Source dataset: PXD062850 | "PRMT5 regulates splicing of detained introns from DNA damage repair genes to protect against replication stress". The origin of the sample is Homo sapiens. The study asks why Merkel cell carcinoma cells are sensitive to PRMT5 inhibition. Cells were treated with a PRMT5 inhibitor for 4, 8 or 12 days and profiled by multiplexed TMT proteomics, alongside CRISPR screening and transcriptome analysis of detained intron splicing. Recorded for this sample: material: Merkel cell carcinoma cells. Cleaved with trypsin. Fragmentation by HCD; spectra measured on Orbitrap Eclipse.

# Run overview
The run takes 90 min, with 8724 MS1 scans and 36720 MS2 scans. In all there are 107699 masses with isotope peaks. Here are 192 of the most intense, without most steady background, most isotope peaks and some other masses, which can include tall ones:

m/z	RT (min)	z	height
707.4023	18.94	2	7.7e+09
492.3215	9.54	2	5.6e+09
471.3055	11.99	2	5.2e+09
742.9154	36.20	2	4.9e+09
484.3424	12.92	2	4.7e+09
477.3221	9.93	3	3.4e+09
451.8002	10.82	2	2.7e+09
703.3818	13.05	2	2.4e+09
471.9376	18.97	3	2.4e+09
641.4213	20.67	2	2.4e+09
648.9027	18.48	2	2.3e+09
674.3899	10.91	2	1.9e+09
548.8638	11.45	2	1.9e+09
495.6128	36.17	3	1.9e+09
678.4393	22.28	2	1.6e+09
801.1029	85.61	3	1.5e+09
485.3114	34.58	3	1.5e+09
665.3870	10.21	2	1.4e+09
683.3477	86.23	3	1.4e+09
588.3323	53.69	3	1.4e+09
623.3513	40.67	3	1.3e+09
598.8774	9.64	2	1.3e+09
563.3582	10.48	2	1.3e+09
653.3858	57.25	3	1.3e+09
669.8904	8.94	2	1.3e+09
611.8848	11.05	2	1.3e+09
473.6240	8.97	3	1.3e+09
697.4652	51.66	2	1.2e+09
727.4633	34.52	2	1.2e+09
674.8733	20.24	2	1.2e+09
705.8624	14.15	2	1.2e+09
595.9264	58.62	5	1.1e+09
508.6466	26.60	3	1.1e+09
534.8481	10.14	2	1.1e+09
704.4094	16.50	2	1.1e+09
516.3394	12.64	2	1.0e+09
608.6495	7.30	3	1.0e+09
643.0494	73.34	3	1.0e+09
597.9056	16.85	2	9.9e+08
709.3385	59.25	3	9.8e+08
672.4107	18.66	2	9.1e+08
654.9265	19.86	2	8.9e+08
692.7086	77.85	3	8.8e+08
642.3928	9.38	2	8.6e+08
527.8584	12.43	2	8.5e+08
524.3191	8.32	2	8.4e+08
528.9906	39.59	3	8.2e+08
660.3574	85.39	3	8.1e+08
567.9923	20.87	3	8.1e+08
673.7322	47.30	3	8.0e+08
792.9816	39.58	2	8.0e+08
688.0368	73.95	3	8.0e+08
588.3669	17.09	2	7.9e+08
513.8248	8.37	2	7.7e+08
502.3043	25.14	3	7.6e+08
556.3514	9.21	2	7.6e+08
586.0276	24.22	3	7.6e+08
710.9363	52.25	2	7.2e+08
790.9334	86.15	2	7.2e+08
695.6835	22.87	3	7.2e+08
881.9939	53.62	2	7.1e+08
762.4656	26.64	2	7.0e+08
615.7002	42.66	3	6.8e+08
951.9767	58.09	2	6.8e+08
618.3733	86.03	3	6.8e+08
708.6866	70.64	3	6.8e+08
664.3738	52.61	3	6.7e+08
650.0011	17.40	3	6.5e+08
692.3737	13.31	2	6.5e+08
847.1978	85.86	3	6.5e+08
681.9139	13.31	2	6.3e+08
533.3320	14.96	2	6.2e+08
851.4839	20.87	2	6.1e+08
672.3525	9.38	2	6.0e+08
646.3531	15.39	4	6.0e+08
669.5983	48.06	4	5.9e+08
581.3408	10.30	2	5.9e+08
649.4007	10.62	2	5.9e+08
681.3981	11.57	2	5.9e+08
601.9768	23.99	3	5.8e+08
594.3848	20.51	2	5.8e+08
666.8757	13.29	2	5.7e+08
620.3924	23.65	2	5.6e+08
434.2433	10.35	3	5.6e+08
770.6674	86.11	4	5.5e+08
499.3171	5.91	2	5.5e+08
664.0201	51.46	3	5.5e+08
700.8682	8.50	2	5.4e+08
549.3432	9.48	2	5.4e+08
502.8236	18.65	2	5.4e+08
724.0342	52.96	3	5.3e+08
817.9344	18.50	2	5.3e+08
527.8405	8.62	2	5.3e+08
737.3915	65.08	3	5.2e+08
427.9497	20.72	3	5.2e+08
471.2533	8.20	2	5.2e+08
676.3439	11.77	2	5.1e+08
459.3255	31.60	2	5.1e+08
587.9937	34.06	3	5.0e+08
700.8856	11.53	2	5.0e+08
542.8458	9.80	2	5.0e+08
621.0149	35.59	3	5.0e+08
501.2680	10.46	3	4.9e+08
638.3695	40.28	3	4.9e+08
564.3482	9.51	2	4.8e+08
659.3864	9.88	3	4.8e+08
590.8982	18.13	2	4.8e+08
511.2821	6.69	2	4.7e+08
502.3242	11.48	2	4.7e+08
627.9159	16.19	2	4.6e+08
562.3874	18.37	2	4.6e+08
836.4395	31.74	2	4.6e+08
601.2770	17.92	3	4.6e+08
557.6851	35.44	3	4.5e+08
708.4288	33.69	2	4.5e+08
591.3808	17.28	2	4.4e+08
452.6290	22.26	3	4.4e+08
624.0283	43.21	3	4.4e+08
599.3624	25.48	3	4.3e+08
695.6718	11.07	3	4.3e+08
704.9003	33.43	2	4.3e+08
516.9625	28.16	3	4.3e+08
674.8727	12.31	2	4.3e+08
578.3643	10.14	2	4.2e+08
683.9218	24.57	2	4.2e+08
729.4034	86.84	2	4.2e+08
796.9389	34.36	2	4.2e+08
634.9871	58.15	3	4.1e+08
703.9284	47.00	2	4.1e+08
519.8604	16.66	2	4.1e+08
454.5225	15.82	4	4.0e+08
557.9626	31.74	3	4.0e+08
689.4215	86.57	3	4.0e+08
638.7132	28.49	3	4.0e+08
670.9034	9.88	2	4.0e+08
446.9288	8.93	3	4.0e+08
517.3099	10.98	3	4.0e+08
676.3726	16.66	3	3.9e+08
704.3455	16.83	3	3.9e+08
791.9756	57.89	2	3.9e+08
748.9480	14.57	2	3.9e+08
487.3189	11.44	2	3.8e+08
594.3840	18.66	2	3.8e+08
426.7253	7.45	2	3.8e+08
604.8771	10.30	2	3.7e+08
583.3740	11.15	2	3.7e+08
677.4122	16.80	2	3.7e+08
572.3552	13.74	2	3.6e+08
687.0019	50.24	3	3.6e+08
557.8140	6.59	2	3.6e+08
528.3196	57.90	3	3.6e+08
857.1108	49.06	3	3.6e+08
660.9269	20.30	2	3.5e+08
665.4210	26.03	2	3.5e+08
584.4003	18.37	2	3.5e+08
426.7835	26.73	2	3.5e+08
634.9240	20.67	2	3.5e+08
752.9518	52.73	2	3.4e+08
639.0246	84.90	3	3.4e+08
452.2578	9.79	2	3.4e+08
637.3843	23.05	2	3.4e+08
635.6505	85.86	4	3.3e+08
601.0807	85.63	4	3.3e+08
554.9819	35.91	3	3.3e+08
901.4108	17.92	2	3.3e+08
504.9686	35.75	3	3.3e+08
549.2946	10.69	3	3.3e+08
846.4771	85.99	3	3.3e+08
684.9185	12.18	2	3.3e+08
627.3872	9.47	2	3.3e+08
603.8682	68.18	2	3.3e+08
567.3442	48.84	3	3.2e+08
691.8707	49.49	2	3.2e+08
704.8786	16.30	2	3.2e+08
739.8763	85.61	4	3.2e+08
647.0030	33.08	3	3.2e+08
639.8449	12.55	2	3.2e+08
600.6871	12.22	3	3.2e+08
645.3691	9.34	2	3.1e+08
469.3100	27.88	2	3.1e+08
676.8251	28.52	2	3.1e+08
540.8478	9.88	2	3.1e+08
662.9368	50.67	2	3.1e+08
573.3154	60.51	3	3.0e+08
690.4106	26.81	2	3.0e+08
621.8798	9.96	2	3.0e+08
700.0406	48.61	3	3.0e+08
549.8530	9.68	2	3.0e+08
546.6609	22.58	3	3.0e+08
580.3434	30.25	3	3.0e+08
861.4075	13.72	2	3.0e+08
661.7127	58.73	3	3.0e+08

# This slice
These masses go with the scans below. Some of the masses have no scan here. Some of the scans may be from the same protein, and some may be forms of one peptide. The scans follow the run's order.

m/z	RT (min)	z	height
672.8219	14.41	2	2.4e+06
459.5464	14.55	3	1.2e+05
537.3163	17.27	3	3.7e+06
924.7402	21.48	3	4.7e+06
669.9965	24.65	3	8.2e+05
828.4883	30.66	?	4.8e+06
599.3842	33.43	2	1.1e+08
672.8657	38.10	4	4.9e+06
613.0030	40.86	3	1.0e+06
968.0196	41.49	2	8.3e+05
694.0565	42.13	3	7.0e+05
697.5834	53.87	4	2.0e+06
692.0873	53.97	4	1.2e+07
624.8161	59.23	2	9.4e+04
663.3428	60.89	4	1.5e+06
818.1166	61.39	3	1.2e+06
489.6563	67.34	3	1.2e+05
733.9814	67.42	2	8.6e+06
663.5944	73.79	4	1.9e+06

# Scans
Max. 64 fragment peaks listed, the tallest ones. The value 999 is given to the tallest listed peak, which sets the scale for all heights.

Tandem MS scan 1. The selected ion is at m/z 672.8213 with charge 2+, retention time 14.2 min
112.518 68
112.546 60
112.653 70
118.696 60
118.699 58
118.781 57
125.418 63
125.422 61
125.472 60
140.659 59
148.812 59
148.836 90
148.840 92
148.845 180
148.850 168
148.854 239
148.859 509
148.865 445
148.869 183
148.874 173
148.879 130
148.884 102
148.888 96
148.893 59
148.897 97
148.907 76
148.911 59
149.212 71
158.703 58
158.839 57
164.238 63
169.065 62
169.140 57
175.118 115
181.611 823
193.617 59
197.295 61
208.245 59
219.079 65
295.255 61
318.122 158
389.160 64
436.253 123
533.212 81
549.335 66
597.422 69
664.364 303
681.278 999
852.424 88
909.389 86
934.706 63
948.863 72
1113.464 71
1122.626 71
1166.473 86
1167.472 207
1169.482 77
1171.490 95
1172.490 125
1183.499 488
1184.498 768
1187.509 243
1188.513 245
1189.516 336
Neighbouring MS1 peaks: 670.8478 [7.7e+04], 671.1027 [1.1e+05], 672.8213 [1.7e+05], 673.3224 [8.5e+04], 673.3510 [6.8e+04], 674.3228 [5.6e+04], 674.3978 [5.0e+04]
Identified fragments:
y1: 175.12
y6: 681.28
y8: 909.39
b1: 436.25
b2: 549.34
b3: 664.36
b5: 852.42
y2-NH3: 318.12
y3-NH3: 389.16
y5-NH3: 533.21
Rank 1: [+304.2071]-MIDMGSAC[+57.0215]R (good)
Source protein: Kinesin-like protein KIF2C (KIF2C, Q99661)

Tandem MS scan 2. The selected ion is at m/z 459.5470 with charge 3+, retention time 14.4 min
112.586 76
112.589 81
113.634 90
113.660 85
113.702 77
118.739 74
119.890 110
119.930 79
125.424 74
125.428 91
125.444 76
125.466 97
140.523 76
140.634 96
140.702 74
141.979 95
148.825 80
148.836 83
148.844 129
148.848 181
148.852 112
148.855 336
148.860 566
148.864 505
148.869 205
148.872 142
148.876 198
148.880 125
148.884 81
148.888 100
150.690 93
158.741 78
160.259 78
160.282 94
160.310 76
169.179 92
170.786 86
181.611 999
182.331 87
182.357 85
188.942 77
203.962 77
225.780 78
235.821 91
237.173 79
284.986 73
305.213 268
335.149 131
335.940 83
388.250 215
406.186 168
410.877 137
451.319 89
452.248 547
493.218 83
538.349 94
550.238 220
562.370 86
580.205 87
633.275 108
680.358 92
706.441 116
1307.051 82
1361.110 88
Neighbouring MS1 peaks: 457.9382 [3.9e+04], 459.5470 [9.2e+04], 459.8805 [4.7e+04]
Identified fragments:
y2: 335.15
y3: 406.19
y4: 493.22
y5: 550.24
b1: 452.25
b3: 680.36
y6-CH4SO: 633.28
cleaved tag: 305.21
Rank 1: [+304.2071]-M[+15.9949]IDM[+15.9949]GSAC[+57.0215]R (good)
Source protein: Kinesin-like protein KIF2C (KIF2C, Q99661)

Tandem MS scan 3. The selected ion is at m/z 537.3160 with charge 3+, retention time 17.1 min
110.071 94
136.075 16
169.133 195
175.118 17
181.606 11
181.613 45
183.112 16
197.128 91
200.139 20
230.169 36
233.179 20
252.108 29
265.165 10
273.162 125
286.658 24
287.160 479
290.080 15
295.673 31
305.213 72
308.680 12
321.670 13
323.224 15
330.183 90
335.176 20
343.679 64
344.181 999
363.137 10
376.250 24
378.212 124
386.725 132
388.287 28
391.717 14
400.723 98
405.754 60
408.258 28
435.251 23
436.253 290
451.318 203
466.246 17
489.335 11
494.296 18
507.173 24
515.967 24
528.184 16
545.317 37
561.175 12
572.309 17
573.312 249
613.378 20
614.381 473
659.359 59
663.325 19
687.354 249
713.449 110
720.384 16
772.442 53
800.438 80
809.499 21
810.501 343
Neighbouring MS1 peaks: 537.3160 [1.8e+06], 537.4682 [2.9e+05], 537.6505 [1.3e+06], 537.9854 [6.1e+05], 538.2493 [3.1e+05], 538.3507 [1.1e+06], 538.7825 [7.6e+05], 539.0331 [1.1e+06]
Identified fragments:
y1: 451.32
y2: 614.38
y3: 713.45
y4: 810.50
y4^2: 405.75
b1: 436.25
b2: 573.31
b2^2: 287.16
b3: 687.35
b3^2: 344.18
b4: 800.44
b4^2: 400.72
b3-H2O^2: 335.18
b4-H2O^2: 391.72
a1: 408.26
a2: 545.32
a3: 659.36
a4: 772.44
int PV-CO: 169.13
int PV: 197.13
int HN: 252.11
imm. H: 110.07
imm. Y: 136.08
cleaved tag: 305.21
Rank 1: [+304.2071]-MHNIPVYK[+304.2071] (firm)
Source protein: Large ribosomal subunit protein mL49 (MRPL49, Q13405)

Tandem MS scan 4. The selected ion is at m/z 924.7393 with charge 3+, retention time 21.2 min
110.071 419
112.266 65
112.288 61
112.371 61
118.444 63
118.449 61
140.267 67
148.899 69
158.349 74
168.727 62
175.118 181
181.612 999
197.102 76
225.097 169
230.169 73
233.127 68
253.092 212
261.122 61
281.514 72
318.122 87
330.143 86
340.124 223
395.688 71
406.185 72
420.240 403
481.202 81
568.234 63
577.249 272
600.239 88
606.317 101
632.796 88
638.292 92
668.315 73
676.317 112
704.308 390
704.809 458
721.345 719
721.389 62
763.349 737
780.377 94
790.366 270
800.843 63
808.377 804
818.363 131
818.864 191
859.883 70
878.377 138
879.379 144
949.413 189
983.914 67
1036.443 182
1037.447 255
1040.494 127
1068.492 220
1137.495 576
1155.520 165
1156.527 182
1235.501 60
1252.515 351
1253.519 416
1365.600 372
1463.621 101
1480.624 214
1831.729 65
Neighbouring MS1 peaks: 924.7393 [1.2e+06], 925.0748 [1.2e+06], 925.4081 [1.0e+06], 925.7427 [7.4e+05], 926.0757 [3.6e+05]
Identified fragments:
y1: 175.12
y3: 406.19
y5: 577.25
y6: 676.32
y7: 763.35
y8: 878.38
y9: 949.41
y10: 1036.44
y11: 1137.50
y12: 1252.52
y13: 1365.60
y14: 1480.62
b1: 420.24
b2: 606.32
b3: 721.35
b4: 808.38
b6: 1068.49
b7: 1155.52
b9^2: 704.31
b11^2: 818.36
y2-NH3: 318.12
y12-NH3: 1235.50
b4-H2O: 790.37
b12-H2O^2: 859.88
a4: 780.38
a6: 1040.49
int SH-CO: 197.10
int SH: 225.10
int PY-CO: 233.13
int HD: 253.09
int PY: 261.12
int SHD: 340.12
int HDLD: 481.20
int PYSHD: 600.24
imm. H: 110.07
b9^2 iso1: 704.81
b11^2 iso1: 818.86
y8 iso1: 879.38
b7 iso1: 1156.53
y12 iso1: 1253.52
Rank 1: [+304.2071]-DWDSPYSHDLDTSADSVGNAC[+57.0215]R (firm)
Source protein: 5'-3' exonuclease PLD3 (PLD3, Q8IV08)

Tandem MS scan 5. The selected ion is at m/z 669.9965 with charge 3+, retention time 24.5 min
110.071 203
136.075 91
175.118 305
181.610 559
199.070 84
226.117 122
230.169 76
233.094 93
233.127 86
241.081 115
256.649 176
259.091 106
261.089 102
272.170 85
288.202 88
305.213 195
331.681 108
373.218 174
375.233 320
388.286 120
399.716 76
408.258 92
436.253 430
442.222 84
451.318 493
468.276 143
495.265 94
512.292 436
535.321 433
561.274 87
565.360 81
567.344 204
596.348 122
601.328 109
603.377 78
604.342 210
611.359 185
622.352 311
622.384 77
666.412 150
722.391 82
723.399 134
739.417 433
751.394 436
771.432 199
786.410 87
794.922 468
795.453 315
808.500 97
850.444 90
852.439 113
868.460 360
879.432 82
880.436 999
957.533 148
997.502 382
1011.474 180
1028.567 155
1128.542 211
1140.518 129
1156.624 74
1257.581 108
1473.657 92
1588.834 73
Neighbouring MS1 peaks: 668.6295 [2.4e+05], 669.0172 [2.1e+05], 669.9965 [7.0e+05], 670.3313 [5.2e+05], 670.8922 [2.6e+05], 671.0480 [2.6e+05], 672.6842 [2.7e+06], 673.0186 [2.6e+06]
Identified fragments:
y1: 175.12
y2: 288.20
y3: 375.23
y4: 512.29
y4^2: 256.65
y5: 611.36
y6: 739.42
y7: 868.46
y8: 997.50
y9: 1128.54
y10: 1257.58
y12: 1473.66
b1: 436.25
b2: 535.32
b3: 622.35
b4: 751.39
b5: 880.44
b6: 1011.47
b7: 1140.52
y4-NH3: 495.27
y6-NH3: 722.39
y7-H2O: 850.44
b3-H2O: 604.34
a1: 408.26
a4: 723.40
a5: 852.44
int EM-CO: 233.09
int EE-H2O: 241.08
int EE: 259.09
int EM: 261.09
imm. H: 110.07
cleaved tag: 305.21
Rank 1: [+304.2071]-MVSEEMEEQVHSIR (firm)
Source protein: Kinesin-like protein KIF2C (KIF2C, Q99661)

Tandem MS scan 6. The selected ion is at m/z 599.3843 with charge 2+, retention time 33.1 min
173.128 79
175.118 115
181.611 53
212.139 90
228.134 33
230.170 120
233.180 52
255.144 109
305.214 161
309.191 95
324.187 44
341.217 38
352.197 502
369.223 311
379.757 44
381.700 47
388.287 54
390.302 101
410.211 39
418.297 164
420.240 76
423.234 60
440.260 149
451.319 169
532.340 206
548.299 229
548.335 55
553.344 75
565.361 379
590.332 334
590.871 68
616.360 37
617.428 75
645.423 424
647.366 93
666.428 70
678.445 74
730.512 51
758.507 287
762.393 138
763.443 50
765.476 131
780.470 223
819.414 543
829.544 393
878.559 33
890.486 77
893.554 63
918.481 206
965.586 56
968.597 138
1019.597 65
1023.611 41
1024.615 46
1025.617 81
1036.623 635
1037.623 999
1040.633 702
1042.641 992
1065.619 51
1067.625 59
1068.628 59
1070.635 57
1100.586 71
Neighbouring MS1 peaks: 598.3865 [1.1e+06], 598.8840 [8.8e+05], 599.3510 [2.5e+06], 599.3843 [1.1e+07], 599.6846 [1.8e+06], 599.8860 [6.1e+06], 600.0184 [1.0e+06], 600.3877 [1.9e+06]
Identified fragments:
y1: 175.12
y3: 369.22
y4: 440.26
y5: 553.34
y6: 666.43
y7: 780.47
b1: 418.30
b2: 532.34
b3: 645.42
b4: 758.51
b5: 829.54
y2-NH3: 255.14
y3-NH3: 352.20
y4-NH3: 423.23
y7-NH3: 763.44
a1: 390.30
a3: 617.43
a4: 730.51
precursor-NH3^2: 590.87
int NLI: 341.22
cleaved tag: 305.21
Rank 1: [+304.2071]-INLIAPPR (firm)
Source protein: Eukaryotic translation initiation factor 2 subunit 1 (EIF2S1, P05198)

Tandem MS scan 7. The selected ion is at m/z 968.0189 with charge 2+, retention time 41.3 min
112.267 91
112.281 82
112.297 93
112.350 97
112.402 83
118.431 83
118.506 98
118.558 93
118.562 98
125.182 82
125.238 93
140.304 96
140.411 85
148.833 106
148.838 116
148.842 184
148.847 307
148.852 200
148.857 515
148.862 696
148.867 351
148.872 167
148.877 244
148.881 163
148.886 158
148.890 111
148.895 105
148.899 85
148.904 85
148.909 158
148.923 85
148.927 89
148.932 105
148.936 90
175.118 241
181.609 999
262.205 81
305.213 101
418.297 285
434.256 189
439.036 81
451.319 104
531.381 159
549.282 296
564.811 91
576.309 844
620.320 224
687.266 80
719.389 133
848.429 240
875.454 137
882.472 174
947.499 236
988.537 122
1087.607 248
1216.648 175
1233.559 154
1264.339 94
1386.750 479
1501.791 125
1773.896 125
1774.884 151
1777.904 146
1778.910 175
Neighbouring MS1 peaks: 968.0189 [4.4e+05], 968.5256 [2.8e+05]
Identified fragments:
y1: 175.12
y5: 576.31
y8: 875.45
y9: 988.54
y10: 1087.61
y11: 1216.65
y13: 1386.75
y14: 1501.79
b1: 434.26
b2: 549.28
b3: 620.32
b4: 719.39
b5: 848.43
b6: 947.50
cleaved tag: 305.21
Rank 1: [+304.2071]-EDAVEVLAIDNTSVR (firm)
Source protein: Methylmalonyl-CoA mutase, mitochondrial (MMUT, P22033)

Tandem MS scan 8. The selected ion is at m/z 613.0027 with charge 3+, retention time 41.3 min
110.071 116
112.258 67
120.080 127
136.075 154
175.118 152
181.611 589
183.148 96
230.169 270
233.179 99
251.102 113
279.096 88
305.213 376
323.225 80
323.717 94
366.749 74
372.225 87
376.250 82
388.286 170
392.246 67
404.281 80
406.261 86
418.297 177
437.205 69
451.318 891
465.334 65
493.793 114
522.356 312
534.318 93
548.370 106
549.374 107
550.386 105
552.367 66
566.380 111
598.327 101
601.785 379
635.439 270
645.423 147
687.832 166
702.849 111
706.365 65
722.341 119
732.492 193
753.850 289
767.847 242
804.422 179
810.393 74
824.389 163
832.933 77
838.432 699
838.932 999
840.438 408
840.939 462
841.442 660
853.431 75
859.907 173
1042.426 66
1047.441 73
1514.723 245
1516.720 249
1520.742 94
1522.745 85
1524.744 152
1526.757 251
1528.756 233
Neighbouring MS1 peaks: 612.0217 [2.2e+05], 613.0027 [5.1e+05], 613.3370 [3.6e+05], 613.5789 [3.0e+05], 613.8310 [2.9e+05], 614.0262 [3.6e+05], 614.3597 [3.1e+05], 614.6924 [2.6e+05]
Identified fragments: none
Rank 1: no peptide assigned

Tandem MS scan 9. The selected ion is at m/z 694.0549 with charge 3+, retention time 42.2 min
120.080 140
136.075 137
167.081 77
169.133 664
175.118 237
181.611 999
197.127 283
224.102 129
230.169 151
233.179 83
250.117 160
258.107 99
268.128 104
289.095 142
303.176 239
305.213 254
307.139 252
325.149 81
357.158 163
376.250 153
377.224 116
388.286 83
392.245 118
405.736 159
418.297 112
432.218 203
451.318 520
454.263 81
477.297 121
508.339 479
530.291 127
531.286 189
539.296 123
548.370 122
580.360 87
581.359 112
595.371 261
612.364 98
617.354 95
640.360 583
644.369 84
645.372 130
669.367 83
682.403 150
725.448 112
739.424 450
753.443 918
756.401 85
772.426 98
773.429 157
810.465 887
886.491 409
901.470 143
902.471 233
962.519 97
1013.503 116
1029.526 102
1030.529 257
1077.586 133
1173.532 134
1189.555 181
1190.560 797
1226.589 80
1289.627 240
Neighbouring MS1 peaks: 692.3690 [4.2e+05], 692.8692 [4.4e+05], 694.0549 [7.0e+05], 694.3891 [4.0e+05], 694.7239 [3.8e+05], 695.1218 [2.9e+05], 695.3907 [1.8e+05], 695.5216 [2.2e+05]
Identified fragments:
y1: 451.32
y2: 508.34
y3: 595.37
y4: 682.40
y5: 739.42
y6: 886.49
b1: 376.25
b2: 477.30
b3: 640.36
b4: 753.44
b5: 810.47
b8-H2O: 1077.59
a3: 612.36
a4: 725.45
imm. F: 120.08
imm. Y: 136.08
cleaved tag: 305.21
Rank 1: [+304.2071]-ATYIGPSTVFGSSGK[+304.2071] (firm)
Source protein: Protein HIRA (HIRA, P54198)

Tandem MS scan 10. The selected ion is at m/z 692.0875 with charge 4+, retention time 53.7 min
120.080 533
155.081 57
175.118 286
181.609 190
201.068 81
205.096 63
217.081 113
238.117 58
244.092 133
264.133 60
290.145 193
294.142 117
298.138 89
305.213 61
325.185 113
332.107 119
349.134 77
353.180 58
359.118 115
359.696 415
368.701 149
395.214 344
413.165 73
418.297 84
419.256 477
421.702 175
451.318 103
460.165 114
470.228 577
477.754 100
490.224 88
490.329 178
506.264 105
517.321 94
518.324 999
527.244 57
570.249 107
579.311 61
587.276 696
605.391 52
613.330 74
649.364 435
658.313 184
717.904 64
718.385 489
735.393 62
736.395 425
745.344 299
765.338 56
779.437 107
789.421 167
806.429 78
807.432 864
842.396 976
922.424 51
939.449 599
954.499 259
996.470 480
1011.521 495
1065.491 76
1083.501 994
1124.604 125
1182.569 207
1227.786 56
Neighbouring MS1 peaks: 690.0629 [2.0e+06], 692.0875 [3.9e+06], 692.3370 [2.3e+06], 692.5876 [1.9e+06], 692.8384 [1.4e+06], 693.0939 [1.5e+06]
Identified fragments:
y1: 175.12
y2: 290.15
y4: 490.22
y5: 587.28
y5^2: 294.14
y6: 658.31
y7: 745.34
y8: 842.40
y8^2: 421.70
y9: 939.45
y9^2: 470.23
y10: 996.47
y11: 1083.50
y12: 1182.57
b1: 419.26
b2: 518.32
b3: 649.36
b4: 736.40
b5: 807.43
b6: 954.50
b7: 1011.52
b8: 1124.60
y5-NH3: 570.25
y9-NH3: 922.42
y11-H2O: 1065.49
b4-H2O: 718.39
b5-H2O: 789.42
a2: 490.33
a5: 779.44
int GP: 155.08
int FG: 205.10
int TD: 217.08
int DQ: 244.09
int PAE: 298.14
int TDD: 332.11
int PPSA: 353.18
int DDQ: 359.12
int PAED: 413.17
int TDDQ: 460.17
imm. F: 120.08
cleaved tag: 305.21
Rank 1: [+304.2071]-NVMSAFGLTDDQVSGPPSAPAEDR (firm)
Source protein: Protein TFG (TFG, Q92734)

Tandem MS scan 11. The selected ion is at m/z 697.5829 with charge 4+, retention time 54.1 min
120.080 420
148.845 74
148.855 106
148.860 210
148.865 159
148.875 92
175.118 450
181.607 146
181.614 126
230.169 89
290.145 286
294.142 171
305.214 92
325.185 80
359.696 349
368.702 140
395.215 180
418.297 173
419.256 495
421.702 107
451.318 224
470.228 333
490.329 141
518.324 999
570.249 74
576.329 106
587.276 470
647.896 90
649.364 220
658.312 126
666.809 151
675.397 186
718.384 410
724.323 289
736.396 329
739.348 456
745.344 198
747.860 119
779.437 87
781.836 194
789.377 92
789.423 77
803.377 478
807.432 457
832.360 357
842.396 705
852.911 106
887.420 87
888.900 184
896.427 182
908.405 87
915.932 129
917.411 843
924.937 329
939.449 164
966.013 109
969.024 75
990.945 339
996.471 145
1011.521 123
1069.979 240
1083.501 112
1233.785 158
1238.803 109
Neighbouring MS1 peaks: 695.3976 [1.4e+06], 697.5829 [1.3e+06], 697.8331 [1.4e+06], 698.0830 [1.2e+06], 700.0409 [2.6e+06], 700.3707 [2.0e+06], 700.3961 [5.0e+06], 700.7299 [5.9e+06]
Relative to scan 10, the neutral mass is about 21.98 Da heavier. Shared peaks include scan 10's y6, y7, y8, y8^2, y9, y9^2, y10 and y11.
Identified fragments:
y1: 175.12
y2: 290.15
y5: 587.28
y5^2: 294.14
y6: 658.31
y7: 745.34
y8: 842.40
y8^2: 421.70
y9: 939.45
y9^2: 470.23
y10: 996.47
y11: 1083.50
y14^2: 724.32
y15^2: 781.84
y16^2: 832.36
y17^2: 888.90
y18^2: 917.41
y19^2: 990.95
y21^2: 1069.98
b1: 419.26
b2: 518.32
b3: 649.36
b4: 736.40
b5: 807.43
b7: 1011.52
y5-NH3: 570.25
y18-H2O^2: 908.41
b4-H2O: 718.38
b5-H2O: 789.42
a2: 490.33
a5: 779.44
imm. F: 120.08
cleaved tag: 305.21
Rank 1: [+304.2071]-NVMSAFGLTDDQVSGPPSAPAEDR with a sodium ion in place of a proton (+21.982 Da); the site is not settled (good)
Source protein: Protein TFG (TFG, Q92734)

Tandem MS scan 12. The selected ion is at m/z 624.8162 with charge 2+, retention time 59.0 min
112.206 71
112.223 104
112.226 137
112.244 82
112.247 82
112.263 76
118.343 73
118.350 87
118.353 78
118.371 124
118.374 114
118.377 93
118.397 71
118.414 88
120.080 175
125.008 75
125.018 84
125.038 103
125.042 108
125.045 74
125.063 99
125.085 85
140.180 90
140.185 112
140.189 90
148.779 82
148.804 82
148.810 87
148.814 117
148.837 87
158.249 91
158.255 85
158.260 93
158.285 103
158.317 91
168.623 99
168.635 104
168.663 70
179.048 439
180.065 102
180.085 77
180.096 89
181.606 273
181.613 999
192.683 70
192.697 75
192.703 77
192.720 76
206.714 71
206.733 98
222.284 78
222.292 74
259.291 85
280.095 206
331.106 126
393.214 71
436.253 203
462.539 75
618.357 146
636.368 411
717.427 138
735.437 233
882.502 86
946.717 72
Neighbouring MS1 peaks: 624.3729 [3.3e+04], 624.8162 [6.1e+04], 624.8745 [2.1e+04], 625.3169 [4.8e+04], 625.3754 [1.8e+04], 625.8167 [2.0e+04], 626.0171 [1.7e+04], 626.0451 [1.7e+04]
Identified fragments:
y1: 179.05
y2: 280.10
b1: 436.25
b3: 636.37
b4: 735.44
b5: 882.50
b3-H2O: 618.36
b4-H2O: 717.43
imm. F: 120.08
Rank 1: [+304.2071]-MLSVFSTC[+57.0215] (firm)
Source protein: Protein HIRA (HIRA, P54198)

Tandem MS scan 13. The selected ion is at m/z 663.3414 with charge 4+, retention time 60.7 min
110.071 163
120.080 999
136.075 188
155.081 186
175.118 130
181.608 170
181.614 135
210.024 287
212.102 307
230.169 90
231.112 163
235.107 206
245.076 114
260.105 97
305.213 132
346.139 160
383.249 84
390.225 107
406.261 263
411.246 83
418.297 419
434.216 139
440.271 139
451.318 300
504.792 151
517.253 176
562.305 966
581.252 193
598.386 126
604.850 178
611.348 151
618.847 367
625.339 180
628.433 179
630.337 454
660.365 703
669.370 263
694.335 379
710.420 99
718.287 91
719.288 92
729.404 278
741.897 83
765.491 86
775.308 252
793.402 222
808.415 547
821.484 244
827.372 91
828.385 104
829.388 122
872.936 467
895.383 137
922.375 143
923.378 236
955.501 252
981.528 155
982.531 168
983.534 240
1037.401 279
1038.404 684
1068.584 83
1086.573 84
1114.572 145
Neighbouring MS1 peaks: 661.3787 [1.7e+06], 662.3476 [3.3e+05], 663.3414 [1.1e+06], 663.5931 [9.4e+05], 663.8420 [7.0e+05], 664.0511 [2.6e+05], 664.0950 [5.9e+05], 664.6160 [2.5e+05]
Identified fragments:
y1: 175.12
y3: 434.22
y4: 581.25
y5: 694.34
y6: 793.40
b1: 418.30
b3: 628.43
b4: 765.49
b4^2: 383.25
b5^2: 440.27
b6^2: 504.79
b7^2: 562.31
b8^2: 618.85
b9^2: 669.37
b11^2: 808.42
b12^2: 872.94
y4-CH4SO: 517.25
y5-CH4SO: 630.34
y6-CH4SO: 729.40
b9-H2O^2: 660.37
b10-H2O^2: 741.90
imm. H: 110.07
imm. Y: 136.08
cleaved tag: 305.21
Rank 1: [+304.2071]-IPIHNEDITYDELVLM[+15.9949]MQR (fair); or [+304.2071]-IPIHNEDITYDELVLMM[+15.9949]QR (speculative)
These differ only in where the modification sits.
Source protein: Protein TFG (TFG, Q92734)

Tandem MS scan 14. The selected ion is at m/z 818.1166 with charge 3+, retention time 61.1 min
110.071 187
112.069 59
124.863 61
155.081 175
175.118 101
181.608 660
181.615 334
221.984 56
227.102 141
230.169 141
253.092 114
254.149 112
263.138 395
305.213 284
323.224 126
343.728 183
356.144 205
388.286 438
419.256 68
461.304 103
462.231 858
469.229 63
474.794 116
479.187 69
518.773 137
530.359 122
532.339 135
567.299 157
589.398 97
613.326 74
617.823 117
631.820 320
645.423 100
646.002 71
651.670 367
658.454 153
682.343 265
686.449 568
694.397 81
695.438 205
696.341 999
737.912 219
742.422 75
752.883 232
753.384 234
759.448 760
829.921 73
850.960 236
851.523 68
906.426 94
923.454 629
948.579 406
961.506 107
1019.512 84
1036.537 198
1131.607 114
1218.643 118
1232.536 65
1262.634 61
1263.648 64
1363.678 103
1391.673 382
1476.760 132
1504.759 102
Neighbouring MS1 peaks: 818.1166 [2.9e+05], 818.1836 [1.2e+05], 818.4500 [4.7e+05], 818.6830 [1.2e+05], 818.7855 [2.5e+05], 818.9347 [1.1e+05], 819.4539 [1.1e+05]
Identified fragments:
y2: 263.14
y3: 695.44
y5: 851.52
y6: 948.58
y6^2: 474.79
b5: 923.45
b5^2: 462.23
b6: 1036.54
b6^2: 518.77
b7^2: 567.30
b8: 1262.63
b8^2: 631.82
b9: 1391.67
b9^2: 696.34
b10: 1504.76
b10^2: 752.88
b12^2: 829.92
b5-NH3: 906.43
b6-NH3: 1019.51
a9: 1363.68
a10: 1476.76
int PG: 155.08
int PE: 227.10
int PGV: 254.15
int PEE: 356.14
int LPEE: 469.23
int K[+304.2071]P: 530.36
int GVK[+304.2071]: 589.40
int PGVK[+304.2071]: 686.45
cleaved tag: 305.21
b10^2 iso1: 753.38
b8 iso1: 1263.65
Rank 1: [+304.2071]-RDTMDLPEELPGVK[+304.2071]PF (firm)
Source protein: Methylmalonyl-CoA mutase, mitochondrial (MMUT, P22033)

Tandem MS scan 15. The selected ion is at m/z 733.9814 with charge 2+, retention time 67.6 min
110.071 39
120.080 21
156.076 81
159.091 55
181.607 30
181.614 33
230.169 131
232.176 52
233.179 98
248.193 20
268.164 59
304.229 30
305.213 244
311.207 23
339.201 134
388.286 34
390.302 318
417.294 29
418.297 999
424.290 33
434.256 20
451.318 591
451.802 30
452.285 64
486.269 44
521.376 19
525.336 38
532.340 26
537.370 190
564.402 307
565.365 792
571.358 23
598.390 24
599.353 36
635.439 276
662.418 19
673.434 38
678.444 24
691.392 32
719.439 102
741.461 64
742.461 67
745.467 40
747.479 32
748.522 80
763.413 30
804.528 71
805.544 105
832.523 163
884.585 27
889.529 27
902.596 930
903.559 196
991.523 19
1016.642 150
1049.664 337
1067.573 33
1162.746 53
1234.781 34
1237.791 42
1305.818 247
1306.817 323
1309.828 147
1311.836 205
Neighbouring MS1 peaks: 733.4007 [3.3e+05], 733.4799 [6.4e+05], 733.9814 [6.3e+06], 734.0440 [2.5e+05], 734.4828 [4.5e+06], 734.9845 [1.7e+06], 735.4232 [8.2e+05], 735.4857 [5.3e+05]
Identified fragments:
y1: 451.32
y2: 564.40
y3: 635.44
y4: 748.52
y5: 805.54
y6: 902.60
y6^2: 451.80
y7: 1049.66
y7^2: 525.34
b1: 418.30
b2: 565.37
b3: 662.42
b4: 719.44
b5: 832.52
b6: 903.56
b7: 1016.64
a1: 390.30
a2: 537.37
a5: 804.53
int PGL: 268.16
int PGLA: 339.20
int PGLAI: 452.29
imm. F: 120.08
cleaved tag: 305.21
Rank 1: [+304.2071]-LFPGLAIK[+304.2071] (firm)
Source protein: Kinesin-like protein KIF2C (KIF2C, Q99661)

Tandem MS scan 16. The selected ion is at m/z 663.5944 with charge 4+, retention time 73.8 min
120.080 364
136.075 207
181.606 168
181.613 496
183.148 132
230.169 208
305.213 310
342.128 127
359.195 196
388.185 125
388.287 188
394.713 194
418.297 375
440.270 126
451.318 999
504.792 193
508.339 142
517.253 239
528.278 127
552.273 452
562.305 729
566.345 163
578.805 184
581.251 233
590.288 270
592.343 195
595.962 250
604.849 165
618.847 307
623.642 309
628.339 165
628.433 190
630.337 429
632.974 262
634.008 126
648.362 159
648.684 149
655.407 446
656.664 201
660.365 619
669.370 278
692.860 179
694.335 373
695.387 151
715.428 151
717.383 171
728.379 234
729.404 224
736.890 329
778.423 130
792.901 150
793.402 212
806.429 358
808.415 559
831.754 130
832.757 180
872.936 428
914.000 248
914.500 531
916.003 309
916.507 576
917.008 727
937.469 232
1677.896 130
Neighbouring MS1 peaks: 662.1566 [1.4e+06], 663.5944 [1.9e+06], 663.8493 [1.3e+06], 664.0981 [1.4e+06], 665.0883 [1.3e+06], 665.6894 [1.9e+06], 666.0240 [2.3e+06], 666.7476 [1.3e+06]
Identified fragments:
y4: 581.25
y5: 694.34
y6: 793.40
b1: 418.30
b3: 628.43
b5^2: 440.27
b6^2: 504.79
b7^2: 562.31
b8^2: 618.85
b9^2: 669.37
b11^2: 808.42
b12^2: 872.94
y4-CH4SO: 517.25
y5-CH4SO: 630.34
y6-CH4SO: 729.40
b9-H2O^2: 660.37
imm. Y: 136.08
cleaved tag: 305.21
Rank 1: [+304.2071]-IPIHNEDITYDELVLMM[+15.9949]QR isolated at M+1 (fair); or [+304.2071]-IPIHNEDITYDELVLM[+15.9949]MQR isolated at M+1 (speculative)
These differ only in where the modification sits.
Source protein: Protein TFG (TFG, Q92734)

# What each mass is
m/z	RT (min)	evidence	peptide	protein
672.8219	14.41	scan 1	[+304.2071]-MIDMGSAC[+57.0215]R	KIF2C
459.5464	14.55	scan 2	[+304.2071]-M[+15.9949]IDM[+15.9949]GSAC[+57.0215]R	KIF2C
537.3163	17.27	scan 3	[+304.2071]-MHNIPVYK[+304.2071]	MRPL49
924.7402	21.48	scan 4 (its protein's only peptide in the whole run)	[+304.2071]-DWDSPYSHDLDTSADSVGNAC[+57.0215]R	PLD3 (rests on one peptide)
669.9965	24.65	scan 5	[+304.2071]-MVSEEMEEQVHSIR	KIF2C
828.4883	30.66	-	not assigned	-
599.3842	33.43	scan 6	[+304.2071]-INLIAPPR	EIF2S1
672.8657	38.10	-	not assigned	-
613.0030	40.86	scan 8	not assigned	-
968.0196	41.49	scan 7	[+304.2071]-EDAVEVLAIDNTSVR	MMUT
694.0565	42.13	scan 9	[+304.2071]-ATYIGPSTVFGSSGK[+304.2071]	HIRA
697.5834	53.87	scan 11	[+304.2071]-NVMSAFGLTDDQVSGPPSAPAEDR with a sodium ion in place of a proton (+21.982 Da); the site is not settled	TFG
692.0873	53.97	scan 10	[+304.2071]-NVMSAFGLTDDQVSGPPSAPAEDR	TFG
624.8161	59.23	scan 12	[+304.2071]-MLSVFSTC[+57.0215]	HIRA
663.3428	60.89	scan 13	[+304.2071]-IPIHNEDITYDELVLM[+15.9949]MQR (site uncertain)	TFG
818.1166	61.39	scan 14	[+304.2071]-RDTMDLPEELPGVK[+304.2071]PF	MMUT
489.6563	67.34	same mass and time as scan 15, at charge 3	[+304.2071]-LFPGLAIK[+304.2071]	KIF2C
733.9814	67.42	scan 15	[+304.2071]-LFPGLAIK[+304.2071]	KIF2C
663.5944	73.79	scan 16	[+304.2071]-IPIHNEDITYDELVLMM[+15.9949]QR isolated at M+1 (site uncertain)	TFG

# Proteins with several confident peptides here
- Scans 1, 2, 5 and 15: 3 peptides of Kinesin-like protein KIF2C (KIF2C, Q99661). These scans cover residues 11-18, 164-177 and 448-456 of its 725 residues.
- Scans 7 and 14: 2 peptides of Methylmalonyl-CoA mutase, mitochondrial (MMUT, P22033). These scans cover residues 76-91 and 497-511 of its 750 residues.
- Scans 9 and 12: 2 peptides of Protein HIRA (HIRA, P54198). These scans cover residues 100-114 and 756-763 of its 1017 residues.
- Scans 10, 11, 13 and 16: 2 peptides of Protein TFG (TFG, Q92734). These scans cover residues 24-42 and 180-203 of its 400 residues.